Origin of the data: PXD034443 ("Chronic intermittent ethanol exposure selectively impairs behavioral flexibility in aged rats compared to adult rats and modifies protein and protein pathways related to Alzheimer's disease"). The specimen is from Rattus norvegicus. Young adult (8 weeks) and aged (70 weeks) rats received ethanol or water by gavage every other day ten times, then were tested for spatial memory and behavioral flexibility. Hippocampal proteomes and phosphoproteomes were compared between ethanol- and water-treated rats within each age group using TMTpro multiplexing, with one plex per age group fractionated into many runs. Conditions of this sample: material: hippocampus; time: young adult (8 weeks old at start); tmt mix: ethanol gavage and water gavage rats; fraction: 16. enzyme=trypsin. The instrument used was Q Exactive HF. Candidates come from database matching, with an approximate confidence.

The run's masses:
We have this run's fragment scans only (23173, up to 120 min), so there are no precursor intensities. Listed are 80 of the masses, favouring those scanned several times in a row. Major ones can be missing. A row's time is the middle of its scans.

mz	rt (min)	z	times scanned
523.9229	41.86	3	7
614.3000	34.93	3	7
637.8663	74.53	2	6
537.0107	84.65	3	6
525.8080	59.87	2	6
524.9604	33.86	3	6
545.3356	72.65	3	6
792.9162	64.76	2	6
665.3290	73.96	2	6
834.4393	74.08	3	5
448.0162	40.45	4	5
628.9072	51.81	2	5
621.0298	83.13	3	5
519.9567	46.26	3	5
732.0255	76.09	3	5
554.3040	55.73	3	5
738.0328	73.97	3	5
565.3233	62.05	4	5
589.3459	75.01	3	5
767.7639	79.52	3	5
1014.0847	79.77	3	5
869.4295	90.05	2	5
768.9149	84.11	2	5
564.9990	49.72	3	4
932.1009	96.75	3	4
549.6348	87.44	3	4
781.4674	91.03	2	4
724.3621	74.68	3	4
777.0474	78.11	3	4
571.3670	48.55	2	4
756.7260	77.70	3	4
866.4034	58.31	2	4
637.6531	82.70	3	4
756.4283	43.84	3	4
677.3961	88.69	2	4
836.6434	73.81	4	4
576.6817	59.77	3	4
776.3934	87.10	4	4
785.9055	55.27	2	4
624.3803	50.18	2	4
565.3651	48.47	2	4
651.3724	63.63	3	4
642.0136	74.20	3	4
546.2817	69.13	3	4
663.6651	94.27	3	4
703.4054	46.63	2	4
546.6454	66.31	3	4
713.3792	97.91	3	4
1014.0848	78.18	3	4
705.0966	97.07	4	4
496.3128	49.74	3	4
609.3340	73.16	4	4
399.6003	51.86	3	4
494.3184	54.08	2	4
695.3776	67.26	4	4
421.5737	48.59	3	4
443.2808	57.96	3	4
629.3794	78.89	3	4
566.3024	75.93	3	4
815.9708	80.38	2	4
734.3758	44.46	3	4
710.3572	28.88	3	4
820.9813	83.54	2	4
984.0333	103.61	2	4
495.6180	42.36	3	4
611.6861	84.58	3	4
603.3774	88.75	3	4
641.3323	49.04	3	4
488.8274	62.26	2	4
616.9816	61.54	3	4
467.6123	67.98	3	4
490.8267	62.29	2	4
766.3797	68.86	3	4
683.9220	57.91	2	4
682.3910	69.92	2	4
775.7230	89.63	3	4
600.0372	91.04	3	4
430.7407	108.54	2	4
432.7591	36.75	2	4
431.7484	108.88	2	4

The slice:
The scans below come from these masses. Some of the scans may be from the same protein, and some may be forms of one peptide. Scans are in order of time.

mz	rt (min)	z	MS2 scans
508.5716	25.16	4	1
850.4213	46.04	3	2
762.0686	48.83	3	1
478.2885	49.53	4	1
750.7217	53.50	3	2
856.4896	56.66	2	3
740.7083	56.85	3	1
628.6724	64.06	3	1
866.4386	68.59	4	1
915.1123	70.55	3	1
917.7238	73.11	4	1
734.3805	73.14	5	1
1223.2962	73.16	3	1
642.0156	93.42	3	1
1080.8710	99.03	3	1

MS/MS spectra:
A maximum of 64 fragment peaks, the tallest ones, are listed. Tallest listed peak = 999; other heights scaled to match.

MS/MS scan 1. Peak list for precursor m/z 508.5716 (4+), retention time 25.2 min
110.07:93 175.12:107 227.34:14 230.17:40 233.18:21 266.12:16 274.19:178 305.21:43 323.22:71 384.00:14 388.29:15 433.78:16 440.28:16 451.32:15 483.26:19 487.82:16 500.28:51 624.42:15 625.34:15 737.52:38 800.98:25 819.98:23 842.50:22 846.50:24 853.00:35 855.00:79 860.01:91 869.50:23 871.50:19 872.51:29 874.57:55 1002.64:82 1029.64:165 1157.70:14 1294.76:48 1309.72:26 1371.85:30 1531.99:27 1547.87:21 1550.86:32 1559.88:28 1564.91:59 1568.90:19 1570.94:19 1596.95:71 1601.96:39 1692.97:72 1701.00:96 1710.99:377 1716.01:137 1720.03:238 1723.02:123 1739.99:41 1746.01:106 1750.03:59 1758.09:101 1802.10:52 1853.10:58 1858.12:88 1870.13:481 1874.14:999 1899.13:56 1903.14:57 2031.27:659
Assignments:
mz,ion
175.12,y1 +R
274.19,y2 +V
500.28,y4 +PE
1029.64,y6 +PK(tmtpro)
1157.70,y7 +Q
1294.76,y8 +H
737.52,b1 +(tmtpro)-K(tmtpro)
874.57,b2 +H
1002.64,b3 +Q
1531.99,b5 +PK(tmtpro)
1758.09,b7 +PE
483.26,y4-NH3
2031.27,precursor
110.07,immonium H
305.21,cleaved tag
Peptide matches:
1. (tmtpro)-K(tmtpro)HQPK(tmtpro)PEVR (almost certain)
Protein: Zinc finger and BTB domain-containing protein 11 (Zbtb11, D3ZDP9)

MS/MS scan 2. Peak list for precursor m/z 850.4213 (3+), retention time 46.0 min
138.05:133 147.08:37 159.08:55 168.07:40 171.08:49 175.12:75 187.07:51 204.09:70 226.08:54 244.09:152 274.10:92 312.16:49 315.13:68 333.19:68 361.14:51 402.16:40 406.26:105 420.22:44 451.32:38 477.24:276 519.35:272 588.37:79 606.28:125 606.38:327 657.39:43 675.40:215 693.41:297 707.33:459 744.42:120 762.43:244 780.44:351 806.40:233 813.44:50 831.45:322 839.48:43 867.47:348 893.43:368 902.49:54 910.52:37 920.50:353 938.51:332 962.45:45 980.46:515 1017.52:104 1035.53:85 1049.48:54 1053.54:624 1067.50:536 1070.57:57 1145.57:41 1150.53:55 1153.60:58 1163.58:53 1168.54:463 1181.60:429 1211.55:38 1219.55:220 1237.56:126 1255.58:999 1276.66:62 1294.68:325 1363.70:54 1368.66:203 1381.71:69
Assignments:
mz,ion
175.12,y1 +R
333.19,y3 +GT
420.22,y4 +S
477.24,y5 +G
606.28,y6 +E
707.33,y7 +T
806.40,y8 +V
893.43,y9 +S
980.46,y10 +S
1067.50,y11 +S
1168.54,y12 +T
1255.58,y13 +S
1368.66,y14 +L
406.26,b1 +(tmtpro)-T
519.35,b2 +I
606.38,b3 +S
693.41,b4 +S
780.44,b5 +S
867.47,b6 +S
938.51,b7 +A
1053.54,b8 +D
1181.60,b9 +Q
1294.68,b10 +L
1381.71,b11 +S
962.45,y10-H2O
1049.48,y11-H2O
1150.53,y12-H2O
1237.56,y13-H2O
588.37,b3-H2O
675.40,b4-H2O
762.43,b5-H2O
920.50,b7-H2O
1035.53,b8-H2O
1163.58,b9-H2O
1276.66,b10-H2O
1363.70,b11-H2O
839.48,a6
910.52,a7
1153.60,a9
159.08,internal SA
187.07,internal AD
244.09,internal DQ
274.10,internal SAD
315.13,internal ADQ
361.14,internal SSAD
402.16,internal SADQ
Peptide matches:
1. (tmtpro)-TISSSSADQLSTSSSVTEGSGTR (almost certain)
Protein: LIM and calponin homology domains 1 (Limch1, A0A8I5XVC5)

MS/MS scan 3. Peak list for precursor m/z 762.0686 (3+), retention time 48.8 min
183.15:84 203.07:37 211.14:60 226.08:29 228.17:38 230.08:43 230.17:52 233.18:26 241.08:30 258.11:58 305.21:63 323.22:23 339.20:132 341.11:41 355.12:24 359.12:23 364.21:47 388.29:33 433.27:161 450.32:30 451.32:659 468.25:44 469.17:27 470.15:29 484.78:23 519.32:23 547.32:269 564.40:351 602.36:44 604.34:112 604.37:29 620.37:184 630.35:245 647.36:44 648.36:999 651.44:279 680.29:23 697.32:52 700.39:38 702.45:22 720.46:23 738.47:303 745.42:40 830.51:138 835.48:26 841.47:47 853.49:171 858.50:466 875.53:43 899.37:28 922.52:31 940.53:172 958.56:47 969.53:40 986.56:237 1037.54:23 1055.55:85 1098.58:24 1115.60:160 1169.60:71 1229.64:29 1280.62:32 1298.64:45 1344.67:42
Assignments:
mz,ion
451.32,y1 +K(tmtpro)
564.40,y2 +L
651.44,y3 +S
738.47,y4 +S
853.49,y5 +D
940.53,y6 +S
1055.55,y7 +D
1169.60,y8 +N
1298.64,y9 +E
433.27,b1 +(tmtpro)-Q
547.32,b2 +N
648.36,b3 +T
745.42,b4 +P
858.50,b5 +L
986.56,b6 +Q
1115.60,b7 +E
1229.64,b8 +N
1344.67,b9 +D
720.46,y4-H2O
835.48,y5-H2O
922.52,y6-H2O
1037.54,y7-H2O
1280.62,y9-H2O
630.35,b3-H2O
841.47,b5-NH3
969.53,b6-NH3
1098.58,b7-NH3
519.32,a2
620.37,a3
830.51,a5
958.56,a6
183.15,internal PL-CO
203.07,internal DS
211.14,internal PL
230.08,internal ND
258.11,internal QE
339.20,internal PLQ
341.11,internal END-H2O
359.12,internal END
468.25,internal PLQE
697.32,internal PLQEND
305.21,cleaved tag
Peptide matches:
1. (tmtpro)-QNTPLQENDSDSSLK(tmtpro) (almost certain)
Protein: LIM and calponin homology domains 1 (Limch1, A0A8I5XVC5)

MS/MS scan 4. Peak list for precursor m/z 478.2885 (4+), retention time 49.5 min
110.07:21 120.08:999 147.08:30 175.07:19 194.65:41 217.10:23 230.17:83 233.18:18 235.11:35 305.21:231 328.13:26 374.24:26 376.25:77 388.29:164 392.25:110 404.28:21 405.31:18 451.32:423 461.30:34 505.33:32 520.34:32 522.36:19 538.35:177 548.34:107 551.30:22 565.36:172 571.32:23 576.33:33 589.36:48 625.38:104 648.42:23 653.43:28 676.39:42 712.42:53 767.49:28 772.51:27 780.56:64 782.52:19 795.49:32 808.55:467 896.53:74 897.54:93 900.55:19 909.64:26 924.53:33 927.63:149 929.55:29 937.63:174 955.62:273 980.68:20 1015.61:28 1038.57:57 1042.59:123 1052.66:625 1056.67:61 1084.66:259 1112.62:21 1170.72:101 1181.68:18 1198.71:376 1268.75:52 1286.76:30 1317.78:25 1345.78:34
Assignments:
mz,ion
451.32,y1 +K(tmtpro)
565.36,y2 +N
376.25,b1 +(tmtpro)-A
808.55,b2 +K(tmtpro)
955.62,b3 +F
1084.66,b4 +E
1198.71,b5 +N
1345.78,b6 +F
548.34,y2-NH3
1181.68,b5-NH3
780.56,a2
927.63,a3
1056.67,a4
1170.72,a5
1317.78,a6
120.08,immonium F
305.21,cleaved tag
Peptide matches:
1. (tmtpro)-AK(tmtpro)FENFNK(tmtpro) (almost certain)
Protein: Neurofascin (Nfasc, P97685)

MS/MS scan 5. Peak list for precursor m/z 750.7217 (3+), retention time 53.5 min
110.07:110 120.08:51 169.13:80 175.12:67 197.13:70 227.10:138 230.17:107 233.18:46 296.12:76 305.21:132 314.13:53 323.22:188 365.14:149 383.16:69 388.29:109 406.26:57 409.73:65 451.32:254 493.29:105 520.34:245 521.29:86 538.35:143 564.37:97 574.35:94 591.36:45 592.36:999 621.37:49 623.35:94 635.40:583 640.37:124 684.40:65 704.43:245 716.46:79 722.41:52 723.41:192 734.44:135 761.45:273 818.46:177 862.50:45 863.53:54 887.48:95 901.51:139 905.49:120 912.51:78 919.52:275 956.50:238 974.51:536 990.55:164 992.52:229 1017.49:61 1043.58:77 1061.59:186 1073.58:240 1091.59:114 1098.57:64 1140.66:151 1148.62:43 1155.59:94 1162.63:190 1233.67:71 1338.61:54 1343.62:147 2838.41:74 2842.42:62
Assignments:
mz,ion
451.32,y1 +K(tmtpro)
538.35,y2 +S
635.40,y3 +P
1017.49,y7
406.26,b1 +(tmtpro)-T
493.29,b2 +S
592.36,b3 +V
818.46,b5 +PE
905.49,b6 +S
992.52,b7 +S
1091.59,b8 +V
1162.63,b9 +A
1233.67,b10 +A
520.34,y2-H2O
704.43,y4-H3PO4
761.45,y5-H3PO4
862.50,y6-H3PO4
919.52,y7-H3PO4
990.55,y8-H3PO4
1061.59,y9-H3PO4
574.35,b3-H2O
887.48,b6-H2O
974.51,b7-H2O
1073.58,b8-H2O
564.37,a3
169.13,internal VP-CO
197.13,internal VP
227.10,internal PE
296.12,internal PES-H2O
314.13,internal PES
305.21,cleaved tag
Peptide matches:
1. (tmtpro)-TSVPESSVAAGTGS(ph)PSK(tmtpro) (almost certain)
Protein: LIM and calponin homology domains 1 (Limch1, A0A8I5XVC5)

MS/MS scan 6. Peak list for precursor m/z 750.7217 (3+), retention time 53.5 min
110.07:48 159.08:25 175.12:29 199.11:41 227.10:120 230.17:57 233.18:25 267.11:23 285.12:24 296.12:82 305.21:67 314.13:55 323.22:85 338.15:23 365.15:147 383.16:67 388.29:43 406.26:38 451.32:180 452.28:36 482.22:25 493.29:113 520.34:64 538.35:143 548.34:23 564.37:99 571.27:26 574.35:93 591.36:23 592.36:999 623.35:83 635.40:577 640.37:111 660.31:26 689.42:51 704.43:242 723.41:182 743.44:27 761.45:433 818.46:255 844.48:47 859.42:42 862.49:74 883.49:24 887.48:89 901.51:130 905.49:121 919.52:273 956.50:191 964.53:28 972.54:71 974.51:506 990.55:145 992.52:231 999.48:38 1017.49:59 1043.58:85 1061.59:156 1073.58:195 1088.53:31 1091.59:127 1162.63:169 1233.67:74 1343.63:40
The same precursor as scan 5 and at about the same time. The peaks in common include that scan's b7, b8, b9, b10, y1, y2, y3 and y7.
Assignments:
mz,ion
451.32,y1 +K(tmtpro)
538.35,y2 +S
635.40,y3 +P
859.42,y5 +GS(ph)
1017.49,y7 +GT
1088.53,y8 +A
406.26,b1 +(tmtpro)-T
493.29,b2 +S
592.36,b3 +V
689.42,b4 +P
818.46,b5 +E
905.49,b6 +S
992.52,b7 +S
1091.59,b8 +V
1162.63,b9 +A
1233.67,b10 +A
520.34,y2-H2O
704.43,y4-H3PO4
761.45,y5-H3PO4
862.49,y6-H3PO4
919.52,y7-H3PO4
999.48,y7-H2O
990.55,y8-H3PO4
1061.59,y9-H3PO4
574.35,b3-H2O
887.48,b6-H2O
974.51,b7-H2O
1073.58,b8-H2O
564.37,a3
964.53,a7
159.08,internal GT
199.11,internal PE-CO
227.10,internal PE
296.12,internal PES-H2O
314.13,internal PES
571.27,internal PESSVA
305.21,cleaved tag
Peptide matches:
1. (tmtpro)-TSVPESSVAAGTGS(ph)PSK(tmtpro) (almost certain)
Protein: LIM and calponin homology domains 1 (Limch1, A0A8I5XVC5)

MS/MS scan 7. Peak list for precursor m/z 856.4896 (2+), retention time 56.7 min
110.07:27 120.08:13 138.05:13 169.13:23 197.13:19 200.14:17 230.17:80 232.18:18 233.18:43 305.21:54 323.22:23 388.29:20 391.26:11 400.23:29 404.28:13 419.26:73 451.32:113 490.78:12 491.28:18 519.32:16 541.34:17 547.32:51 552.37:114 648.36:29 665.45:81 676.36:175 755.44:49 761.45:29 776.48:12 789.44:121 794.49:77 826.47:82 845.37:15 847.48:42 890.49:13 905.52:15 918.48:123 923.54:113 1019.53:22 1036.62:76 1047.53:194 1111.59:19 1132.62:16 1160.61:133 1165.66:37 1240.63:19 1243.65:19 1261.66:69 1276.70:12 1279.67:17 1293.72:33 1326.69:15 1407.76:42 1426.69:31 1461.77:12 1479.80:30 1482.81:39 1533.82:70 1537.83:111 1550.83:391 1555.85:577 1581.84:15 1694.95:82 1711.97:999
Assignments:
mz,ion
451.32,y1 +K(tmtpro)
552.37,y2 +T
665.45,y3 +L
794.49,y4 +E
923.54,y5 +E
1036.62,y6 +I
1165.66,y7 +E
1293.72,y8 +Q
419.26,b1 +(tmtpro)-N
547.32,b2 +Q
676.36,b3 +E
789.44,b4 +I
918.48,b5 +E
1047.53,b6 +E
1160.61,b7 +L
1261.66,b8 +T
776.48,y4-H2O
905.52,y5-H2O
1276.70,y8-NH3
1243.65,b8-H2O
391.26,a1
519.32,a2
648.36,a3
761.45,a4
890.49,a5
1019.53,a6
1132.62,a7
847.48,precursor-H2O²⁺
1711.97,precursor
305.21,cleaved tag
Peptide matches:
1. (tmtpro)-NQEIEELTK(tmtpro) (almost certain)
Protein: Transforming, acidic coiled-coil containing protein 1 (Tacc1, A0ABK0LGK2)

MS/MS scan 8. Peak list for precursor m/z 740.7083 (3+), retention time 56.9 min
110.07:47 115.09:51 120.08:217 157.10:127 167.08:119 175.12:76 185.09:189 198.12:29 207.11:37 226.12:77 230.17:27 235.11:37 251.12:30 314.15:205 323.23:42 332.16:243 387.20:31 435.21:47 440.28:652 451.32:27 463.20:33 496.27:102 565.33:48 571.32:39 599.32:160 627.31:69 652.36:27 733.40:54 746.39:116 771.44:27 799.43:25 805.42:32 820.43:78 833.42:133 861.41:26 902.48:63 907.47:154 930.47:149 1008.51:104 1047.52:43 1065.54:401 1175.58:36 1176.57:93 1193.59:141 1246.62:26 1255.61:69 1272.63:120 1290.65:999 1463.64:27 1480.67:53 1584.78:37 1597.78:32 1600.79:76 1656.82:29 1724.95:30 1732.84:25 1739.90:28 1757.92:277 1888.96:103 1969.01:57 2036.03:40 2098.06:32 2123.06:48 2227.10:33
Assignments:
mz,ion
175.12,y1 +R
733.40,y6
820.43,y7 +S
907.47,y8 +S
1008.51,y9 +T
1065.54,y10 +G
1193.59,y11 +Q
1290.65,y12 +P
930.47,b5
1047.52,y10-H2O
1175.58,y11-H2O
1176.57,y11-NH3
1272.63,y12-H2O
902.48,a5
198.12,internal PQ-CO
207.11,internal SF-CO
226.12,internal PQ
235.11,internal SF
120.08,immonium F
Peptide matches:
1. (tmtpro)-PSFMYPQGTSSSQMVLR (almost certain)
Protein: Neurofascin (Nfasc, P97685)

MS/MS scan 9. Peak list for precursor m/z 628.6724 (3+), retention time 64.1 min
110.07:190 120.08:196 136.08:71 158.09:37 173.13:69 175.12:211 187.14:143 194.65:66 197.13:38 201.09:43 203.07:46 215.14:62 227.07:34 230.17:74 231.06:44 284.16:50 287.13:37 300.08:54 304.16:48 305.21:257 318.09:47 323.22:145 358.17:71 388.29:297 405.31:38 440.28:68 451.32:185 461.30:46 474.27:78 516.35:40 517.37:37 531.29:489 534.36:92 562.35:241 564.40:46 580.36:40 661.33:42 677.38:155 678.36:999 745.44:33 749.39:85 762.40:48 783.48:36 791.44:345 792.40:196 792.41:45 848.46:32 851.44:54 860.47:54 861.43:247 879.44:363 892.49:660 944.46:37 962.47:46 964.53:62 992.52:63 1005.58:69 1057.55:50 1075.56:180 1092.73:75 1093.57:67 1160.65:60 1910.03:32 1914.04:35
Assignments:
mz,ion
175.12,y1 +R
304.16,y2 +E
474.27,y4 +VA
531.29,y5 +G
678.36,y6 +F
791.44,y7 +I
892.49,y8 +T
1005.58,y9 +L
562.35,b2 +K(tmtpro)E
677.38,b3 +D
792.41,b4 +D
879.44,b5 +S
992.52,b6 +L
1093.57,b7 +T
158.09,y1-NH3
287.13,y2-NH3
358.17,y3-NH3
661.33,y6-NH3
861.43,b5-H2O
1075.56,b7-H2O
405.31,a1
534.36,a2
851.44,a5
964.53,a6
187.14,internal LT-CO
197.13,internal LT-H2O
201.09,internal AE
203.07,internal DS
215.14,internal LT
231.06,internal DD
300.08,internal DDS-H2O
318.09,internal DDS
120.08,immonium F
305.21,cleaved tag
Peptide matches:
1. K(tmtpro)EDDSLTIFGVAER (almost certain)
Protein: Neurofascin (Nfasc, P97685)

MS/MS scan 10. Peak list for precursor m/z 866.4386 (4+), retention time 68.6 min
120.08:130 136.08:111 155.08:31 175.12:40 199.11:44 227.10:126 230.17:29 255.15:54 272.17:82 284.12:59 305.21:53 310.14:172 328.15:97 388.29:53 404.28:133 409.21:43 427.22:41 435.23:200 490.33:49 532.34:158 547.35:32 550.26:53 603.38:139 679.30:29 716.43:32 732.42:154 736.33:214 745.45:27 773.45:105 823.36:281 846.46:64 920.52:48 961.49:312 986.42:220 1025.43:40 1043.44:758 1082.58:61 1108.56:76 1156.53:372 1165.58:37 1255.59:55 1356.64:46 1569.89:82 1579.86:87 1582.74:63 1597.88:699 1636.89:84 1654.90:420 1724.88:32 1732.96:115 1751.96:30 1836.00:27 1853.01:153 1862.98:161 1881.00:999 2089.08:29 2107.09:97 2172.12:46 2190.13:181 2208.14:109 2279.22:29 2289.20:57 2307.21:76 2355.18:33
Assignments:
mz,ion
175.12,y1 +R
272.17,y2 +P
435.23,y3 +Y
550.26,y4 +D
679.30,y5 +E
736.33,y6 +G
823.36,y7 +S
986.42,y8 +Y
1043.44,y9 +G
1156.53,y10 +I
1255.59,y11 +V
1356.64,y12 +T
1582.74,y14 +PE
2355.18,y19
404.28,b1 +(tmtpro)-V
532.34,b2 +Q
603.38,b3 +A
732.42,b4 +E
846.46,b5 +N
961.49,b6 +D
1108.56,b7 +F
1165.58,b8 +G
1597.88,b9 +K(tmtpro)
1654.90,b10 +G
1751.96,b11 +P
1881.00,b12 +E
2107.09,b14 +PE
2208.14,b15 +T
2307.21,b16 +V
255.15,y2-NH3
1025.43,y9-H2O
1579.86,b9-H2O
1636.89,b10-H2O
1862.98,b12-H2O
2089.08,b14-H2O
2190.13,b15-H2O
2289.20,b16-H2O
1569.89,a9
1853.01,a12
2279.22,a16
155.08,internal GP
199.11,internal PE-CO
227.10,internal PE
284.12,internal GPE
310.14,internal PET-H2O
328.15,internal PET
427.22,internal PETV
490.33,internal GK(tmtpro)
547.35,internal GK(tmtpro)G
716.43,internal K(tmtpro)GPE
120.08,immonium F
136.08,immonium Y
305.21,cleaved tag
Peptide matches:
1. (tmtpro)-VQAENDFGK(tmtpro)GPEPETVIGYSGEDYPR (almost certain)
Protein: a variant or close relative of Neurofascin (Nfasc, P97685)

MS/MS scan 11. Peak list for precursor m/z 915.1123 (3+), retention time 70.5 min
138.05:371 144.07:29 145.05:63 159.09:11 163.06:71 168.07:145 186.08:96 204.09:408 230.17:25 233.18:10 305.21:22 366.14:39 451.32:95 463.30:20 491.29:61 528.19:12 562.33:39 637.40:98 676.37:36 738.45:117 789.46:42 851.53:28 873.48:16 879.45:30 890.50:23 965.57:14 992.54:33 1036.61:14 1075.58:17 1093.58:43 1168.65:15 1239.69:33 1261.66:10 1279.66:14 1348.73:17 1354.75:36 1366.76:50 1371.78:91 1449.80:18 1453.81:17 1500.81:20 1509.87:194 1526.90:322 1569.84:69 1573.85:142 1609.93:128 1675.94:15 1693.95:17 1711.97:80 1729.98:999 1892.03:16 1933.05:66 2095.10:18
Assignments:
mz,ion
451.32,y1 +K(tmtpro)
637.40,y2 +W
738.45,y3 +T
851.53,y4 +I
965.57,y5 +N
1036.61,y6 +A
491.29,b1 +(tmtpro)-W
562.33,b2 +A
676.37,b3 +N
789.46,b4 +I
890.50,b5 +T
873.48,b5-NH3
463.30,a1
138.05,HexNAc fragment
144.07,HexNAc fragment
168.07,HexNAc-2H2O
186.08,HexNAc-H2O
204.09,HexNAc
366.14,HexHexNAc
528.19,Hex2HexNAc
1526.90,Y0
1729.98,Y1
1933.05,Y2
2095.10,Y3
159.09,immonium W
305.21,cleaved tag
Peptide matches:
1. (tmtpro)-WAN(HexNAc2Hex5)ITWK(tmtpro) (highly likely)
Protein: Neurofascin (Nfasc, P97685)

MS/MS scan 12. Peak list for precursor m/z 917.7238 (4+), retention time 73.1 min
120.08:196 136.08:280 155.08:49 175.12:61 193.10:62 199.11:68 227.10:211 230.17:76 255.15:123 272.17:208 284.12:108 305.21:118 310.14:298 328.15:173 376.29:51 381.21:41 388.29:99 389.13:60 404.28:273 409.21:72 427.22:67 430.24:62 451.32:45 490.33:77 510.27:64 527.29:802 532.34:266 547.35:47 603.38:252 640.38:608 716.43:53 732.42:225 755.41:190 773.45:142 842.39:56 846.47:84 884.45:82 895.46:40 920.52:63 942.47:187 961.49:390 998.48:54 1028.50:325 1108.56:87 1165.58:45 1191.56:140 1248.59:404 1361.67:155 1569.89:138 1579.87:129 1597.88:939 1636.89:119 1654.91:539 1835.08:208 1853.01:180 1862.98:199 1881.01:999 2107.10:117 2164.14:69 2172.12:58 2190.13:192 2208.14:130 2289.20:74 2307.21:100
Assignments:
mz,ion
175.12,y1 +R
272.17,y2 +P
430.24,y4 +SA
527.29,y5 +P
640.38,y6 +L
755.41,y7 +D
884.45,y8 +E
1028.50,y10 +SG
1191.56,y11 +Y
1248.59,y12 +G
1361.67,y13 +I
404.28,b1 +(tmtpro)-V
532.34,b2 +Q
603.38,b3 +A
732.42,b4 +E
846.47,b5 +N
961.49,b6 +D
1108.56,b7 +F
1165.58,b8 +G
1597.88,b9 +K(tmtpro)
1654.91,b10 +G
1881.01,b12 +PE
2107.10,b14 +PE
2208.14,b15 +T
2307.21,b16 +V
255.15,y2-NH3
510.27,y5-NH3
998.48,y19-H2O²⁺
1579.87,b9-H2O
1636.89,b10-H2O
1862.98,b12-H2O
2190.13,b15-H2O
2289.20,b16-H2O
376.29,a1
1569.89,a9
1853.01,a12
155.08,internal GP
199.11,internal PE-CO
227.10,internal PE
284.12,internal GPE
310.14,internal PET-H2O
328.15,internal PET
389.13,internal SGED
427.22,internal PETV
490.33,internal GK(tmtpro)
547.35,internal GK(tmtpro)G
716.43,internal K(tmtpro)GPE
120.08,immonium F
136.08,immonium Y
305.21,cleaved tag
Peptide matches:
1. (tmtpro)-VQAENDFGK(tmtpro)GPEPETVIGYSGEDLPSAPR (almost certain)
Protein: Neurofascin (Nfasc, P97685)

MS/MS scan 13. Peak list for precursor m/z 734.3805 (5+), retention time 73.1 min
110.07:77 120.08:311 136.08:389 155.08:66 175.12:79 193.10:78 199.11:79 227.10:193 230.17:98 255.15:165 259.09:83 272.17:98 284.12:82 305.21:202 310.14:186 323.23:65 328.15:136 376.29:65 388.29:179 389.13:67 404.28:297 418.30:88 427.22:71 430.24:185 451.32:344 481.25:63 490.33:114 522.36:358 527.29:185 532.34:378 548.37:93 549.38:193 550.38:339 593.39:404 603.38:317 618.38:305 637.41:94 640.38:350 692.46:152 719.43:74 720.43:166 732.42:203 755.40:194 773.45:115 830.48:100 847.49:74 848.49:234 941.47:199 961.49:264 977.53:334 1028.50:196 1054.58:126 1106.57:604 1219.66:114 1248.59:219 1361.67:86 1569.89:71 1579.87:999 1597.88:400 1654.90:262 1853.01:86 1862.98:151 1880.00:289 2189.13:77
The same neutral mass as scan 12, in a different charge state and at about the same time. Shared peaks include scan 12's y2, y4, y5, y6, y7, y10, y12 and y13.
Assignments:
mz,ion
175.12,y1 +R
272.17,y2 +P
430.24,y4 +SA
527.29,y5 +P
640.38,y6 +L
755.40,y7 +D
941.47,y9 +GE
1028.50,y10 +S
1248.59,y12 +GY
1361.67,y13 +I
404.28,b1 +(tmtpro)-V
532.34,b2 +Q
603.38,b3 +A
732.42,b4 +E
961.49,b6 +ND
1597.88,b9 +FGK(tmtpro)
1654.90,b10 +G
255.15,y2-NH3
1579.87,b9-H2O
1862.98,b12-H2O
376.29,a1
1569.89,a9
155.08,internal GP
199.11,internal PE-CO
227.10,internal PE
284.12,internal GPE
310.14,internal PET-H2O
328.15,internal PET
389.13,internal SGED
427.22,internal PETV
490.33,internal GK(tmtpro)
120.08,immonium F
136.08,immonium Y
305.21,cleaved tag
Peptide matches:
1. (tmtpro)-VQAENDFGK(tmtpro)GPEPETVIGYSGEDLPSAPR (almost certain)
Protein: Neurofascin (Nfasc, P97685)
Likely co-fragmented peptide: (tmtpro)-LAETQEEISAEVAAK(tmtpro), 3+, precursor 733.08. Ions: y1 451.32, y2 522.36, y3 593.39, b3 618.38, y4 692.46, b4 719.43, b5 847.49

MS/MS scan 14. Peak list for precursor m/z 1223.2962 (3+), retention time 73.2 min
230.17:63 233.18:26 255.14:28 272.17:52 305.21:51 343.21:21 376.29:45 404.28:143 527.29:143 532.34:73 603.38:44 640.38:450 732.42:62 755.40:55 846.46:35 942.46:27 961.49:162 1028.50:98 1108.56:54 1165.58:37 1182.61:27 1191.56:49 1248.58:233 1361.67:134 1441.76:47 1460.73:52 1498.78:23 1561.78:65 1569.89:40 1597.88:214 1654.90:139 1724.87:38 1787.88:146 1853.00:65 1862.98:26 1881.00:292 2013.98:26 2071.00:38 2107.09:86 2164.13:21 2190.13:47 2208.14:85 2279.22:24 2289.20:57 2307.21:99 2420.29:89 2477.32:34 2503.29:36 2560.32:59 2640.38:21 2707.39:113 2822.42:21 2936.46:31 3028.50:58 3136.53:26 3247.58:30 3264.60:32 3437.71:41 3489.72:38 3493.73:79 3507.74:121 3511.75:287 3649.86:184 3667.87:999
The same neutral mass as scan 13, at another charge and at about the same time. Shared peaks include that scan's b10, y2, y5, y6, y7, y10, y12 and y13.
Assignments:
mz,ion
272.17,y2 +PR
343.21,y3 +A
527.29,y5 +PS
640.38,y6 +L
755.40,y7 +D
1028.50,y10 +SGE
1191.56,y11 +Y
1248.58,y12 +G
1361.67,y13 +I
1460.73,y14 +V
1561.78,y15 +T
1787.88,y17 +PE
2013.98,y19 +PE
2071.00,y20 +G
2503.29,y21 +K(tmtpro)
2560.32,y22 +G
2707.39,y23 +F
2822.42,y24 +D
2936.46,y25 +N
3136.53,y27 +AE
3264.60,y28 +Q
404.28,b1 +(tmtpro)-V
532.34,b2 +Q
603.38,b3 +A
732.42,b4 +E
846.46,b5 +N
961.49,b6 +D
1108.56,b7 +F
1165.58,b8 +G
1597.88,b9 +K(tmtpro)
1654.90,b10 +G
1881.00,b12 +PE
2107.09,b14 +PE
2208.14,b15 +T
2307.21,b16 +V
2420.29,b17 +I
2477.32,b18 +G
2640.38,b19 +Y
3028.50,b23
255.14,y2-NH3
3247.58,y28-NH3
1862.98,b12-H2O
2190.13,b15-H2O
2289.20,b16-H2O
376.29,a1
1569.89,a9
1853.00,a12
2279.22,a16
3667.87,precursor
305.21,cleaved tag
Peptide matches:
1. (tmtpro)-VQAENDFGK(tmtpro)GPEPETVIGYSGEDLPSAPR (almost certain)
Protein: Neurofascin (Nfasc, P97685)

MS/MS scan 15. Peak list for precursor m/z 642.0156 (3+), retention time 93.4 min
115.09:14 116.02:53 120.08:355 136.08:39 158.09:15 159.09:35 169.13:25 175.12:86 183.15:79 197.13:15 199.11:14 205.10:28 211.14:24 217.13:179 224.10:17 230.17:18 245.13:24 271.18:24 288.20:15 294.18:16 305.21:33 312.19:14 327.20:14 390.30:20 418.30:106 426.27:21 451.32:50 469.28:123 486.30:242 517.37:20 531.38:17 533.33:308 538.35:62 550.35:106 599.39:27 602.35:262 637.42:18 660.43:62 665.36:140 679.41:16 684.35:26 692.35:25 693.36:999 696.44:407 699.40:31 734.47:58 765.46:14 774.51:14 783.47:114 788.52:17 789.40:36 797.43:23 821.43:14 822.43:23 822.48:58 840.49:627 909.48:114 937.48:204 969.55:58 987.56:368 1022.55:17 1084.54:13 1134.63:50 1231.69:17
Assignments:
mz,ion
175.12,y1 +R
288.20,y2 +L
486.30,y4 +PT
599.39,y5 +I
696.44,y6 +P
783.47,y7 +S
840.49,y8 +G
987.56,y9 +F
1134.63,y10 +F
1231.69,y11 +P
418.30,b1 +(tmtpro)-L
533.33,b2 +D
693.36,b3 +C(cam)
937.48,b5 +PF
1084.54,b6 +F
158.09,y1-NH3
271.18,y2-NH3
469.28,y4-NH3
679.41,y6-NH3
765.46,y7-H2O
822.48,y8-H2O
969.55,y9-H2O
390.30,a1
665.36,a3
909.48,a5
183.15,internal PI-CO
199.11,internal PT
205.10,internal FG
211.14,internal PI
217.13,internal PF-CO
245.13,internal PF
294.18,internal IPT-H2O
312.19,internal IPT
120.08,immonium F
305.21,cleaved tag
Peptide matches:
1. (tmtpro)-LDC(cam)PFFGSPIPTLR (almost certain)
Protein: Neurofascin (Nfasc, P97685)

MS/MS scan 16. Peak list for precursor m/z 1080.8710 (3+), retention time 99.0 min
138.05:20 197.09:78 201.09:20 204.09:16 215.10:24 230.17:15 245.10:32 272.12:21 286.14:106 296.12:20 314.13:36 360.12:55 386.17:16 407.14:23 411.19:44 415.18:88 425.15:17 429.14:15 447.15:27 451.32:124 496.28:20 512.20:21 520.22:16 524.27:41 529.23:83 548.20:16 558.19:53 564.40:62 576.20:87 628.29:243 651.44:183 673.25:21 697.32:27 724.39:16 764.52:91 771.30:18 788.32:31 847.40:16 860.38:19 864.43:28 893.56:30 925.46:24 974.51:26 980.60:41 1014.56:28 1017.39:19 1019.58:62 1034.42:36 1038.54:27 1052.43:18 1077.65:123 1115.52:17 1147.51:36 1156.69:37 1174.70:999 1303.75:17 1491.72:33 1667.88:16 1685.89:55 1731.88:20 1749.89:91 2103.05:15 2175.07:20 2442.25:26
Assignments:
mz,ion
451.32,y1 +K(tmtpro)
564.40,y2 +L
651.44,y3 +S
764.52,y4 +I
893.56,y5 +E
980.60,y6 +S
1077.65,y7 +P
1174.70,y8 +P
1303.75,y9 +E
1749.89,y13
1038.54,y16²⁺ +INV
215.10,b2 +(ac)-TA
286.14,b3 +A
415.18,b4 +E
529.23,b5 +N
628.29,b6 +V
788.32,b7 +C(cam)
1052.43,b9 +YT
1491.72,b13
1156.69,y8-H2O
1685.89,y13-CH4SO
1731.88,y13-H2O
197.09,b2-H2O
512.20,b5-NH3
771.30,b7-NH3
1034.42,b9-H2O
1147.51,b10-H2O
201.09,internal AE
245.10,internal PM(ox)
272.12,internal AAE
360.12,internal PM(ox)D
386.17,internal AAEN
407.14,internal C(cam)YT-H2O
411.19,internal SEPP
425.15,internal C(cam)YT
447.15,internal PM(ox)DS
524.27,internal PPSEI
576.20,internal PM(ox)DSE
673.25,internal PM(ox)DSEP
Peptide matches:
1. (ac)-TAAENVC(cam)YTLINVPM(ox)DSEPPSEISLK(tmtpro) (almost certain)
Protein: Coatomer subunit beta (Copb1, P23514)

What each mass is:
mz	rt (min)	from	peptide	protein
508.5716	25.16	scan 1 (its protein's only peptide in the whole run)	(tmtpro)-K(tmtpro)HQPK(tmtpro)PEVR	Zbtb11 (rests on one peptide)
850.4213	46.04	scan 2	(tmtpro)-TISSSSADQLSTSSSVTEGSGTR	Limch1
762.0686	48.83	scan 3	(tmtpro)-QNTPLQENDSDSSLK(tmtpro)	Limch1
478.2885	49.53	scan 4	(tmtpro)-AK(tmtpro)FENFNK(tmtpro)	Nfasc
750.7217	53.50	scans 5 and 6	(tmtpro)-TSVPESSVAAGTGS(ph)PSK(tmtpro)	Limch1
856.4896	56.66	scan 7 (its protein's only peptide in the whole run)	(tmtpro)-NQEIEELTK(tmtpro)	Tacc1 (rests on one peptide)
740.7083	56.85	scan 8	(tmtpro)-PSFMYPQGTSSSQMVLR	Nfasc
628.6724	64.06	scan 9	K(tmtpro)EDDSLTIFGVAER	Nfasc
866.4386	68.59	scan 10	(tmtpro)-VQAENDFGK(tmtpro)GPEPETVIGYSGEDYPR	a variant or close relative of Nfasc
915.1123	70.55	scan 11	(tmtpro)-WAN(HexNAc2Hex5)ITWK(tmtpro)	Nfasc
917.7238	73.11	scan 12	(tmtpro)-VQAENDFGK(tmtpro)GPEPETVIGYSGEDLPSAPR	Nfasc
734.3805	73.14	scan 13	(tmtpro)-VQAENDFGK(tmtpro)GPEPETVIGYSGEDLPSAPR	Nfasc
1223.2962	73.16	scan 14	(tmtpro)-VQAENDFGK(tmtpro)GPEPETVIGYSGEDLPSAPR	Nfasc
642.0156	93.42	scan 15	(tmtpro)-LDC(cam)PFFGSPIPTLR	Nfasc
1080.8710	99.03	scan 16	(ac)-TAAENVC(cam)YTLINVPM(ox)DSEPPSEISLK(tmtpro)	Copb1

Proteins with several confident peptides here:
- Scans 2, 3, 5 and 6: 3 peptides of LIM and calponin homology domains 1 (Limch1, A0A8I5XVC5). These scans cover residues 960-976, 1307-1329 and 1346-1360 of its 1561 residues.
- Scans 4, 8, 9, 10, 11, 12, 13, 14 and 15: 7 peptides of Neurofascin (Nfasc, P97685) or of its close relatives.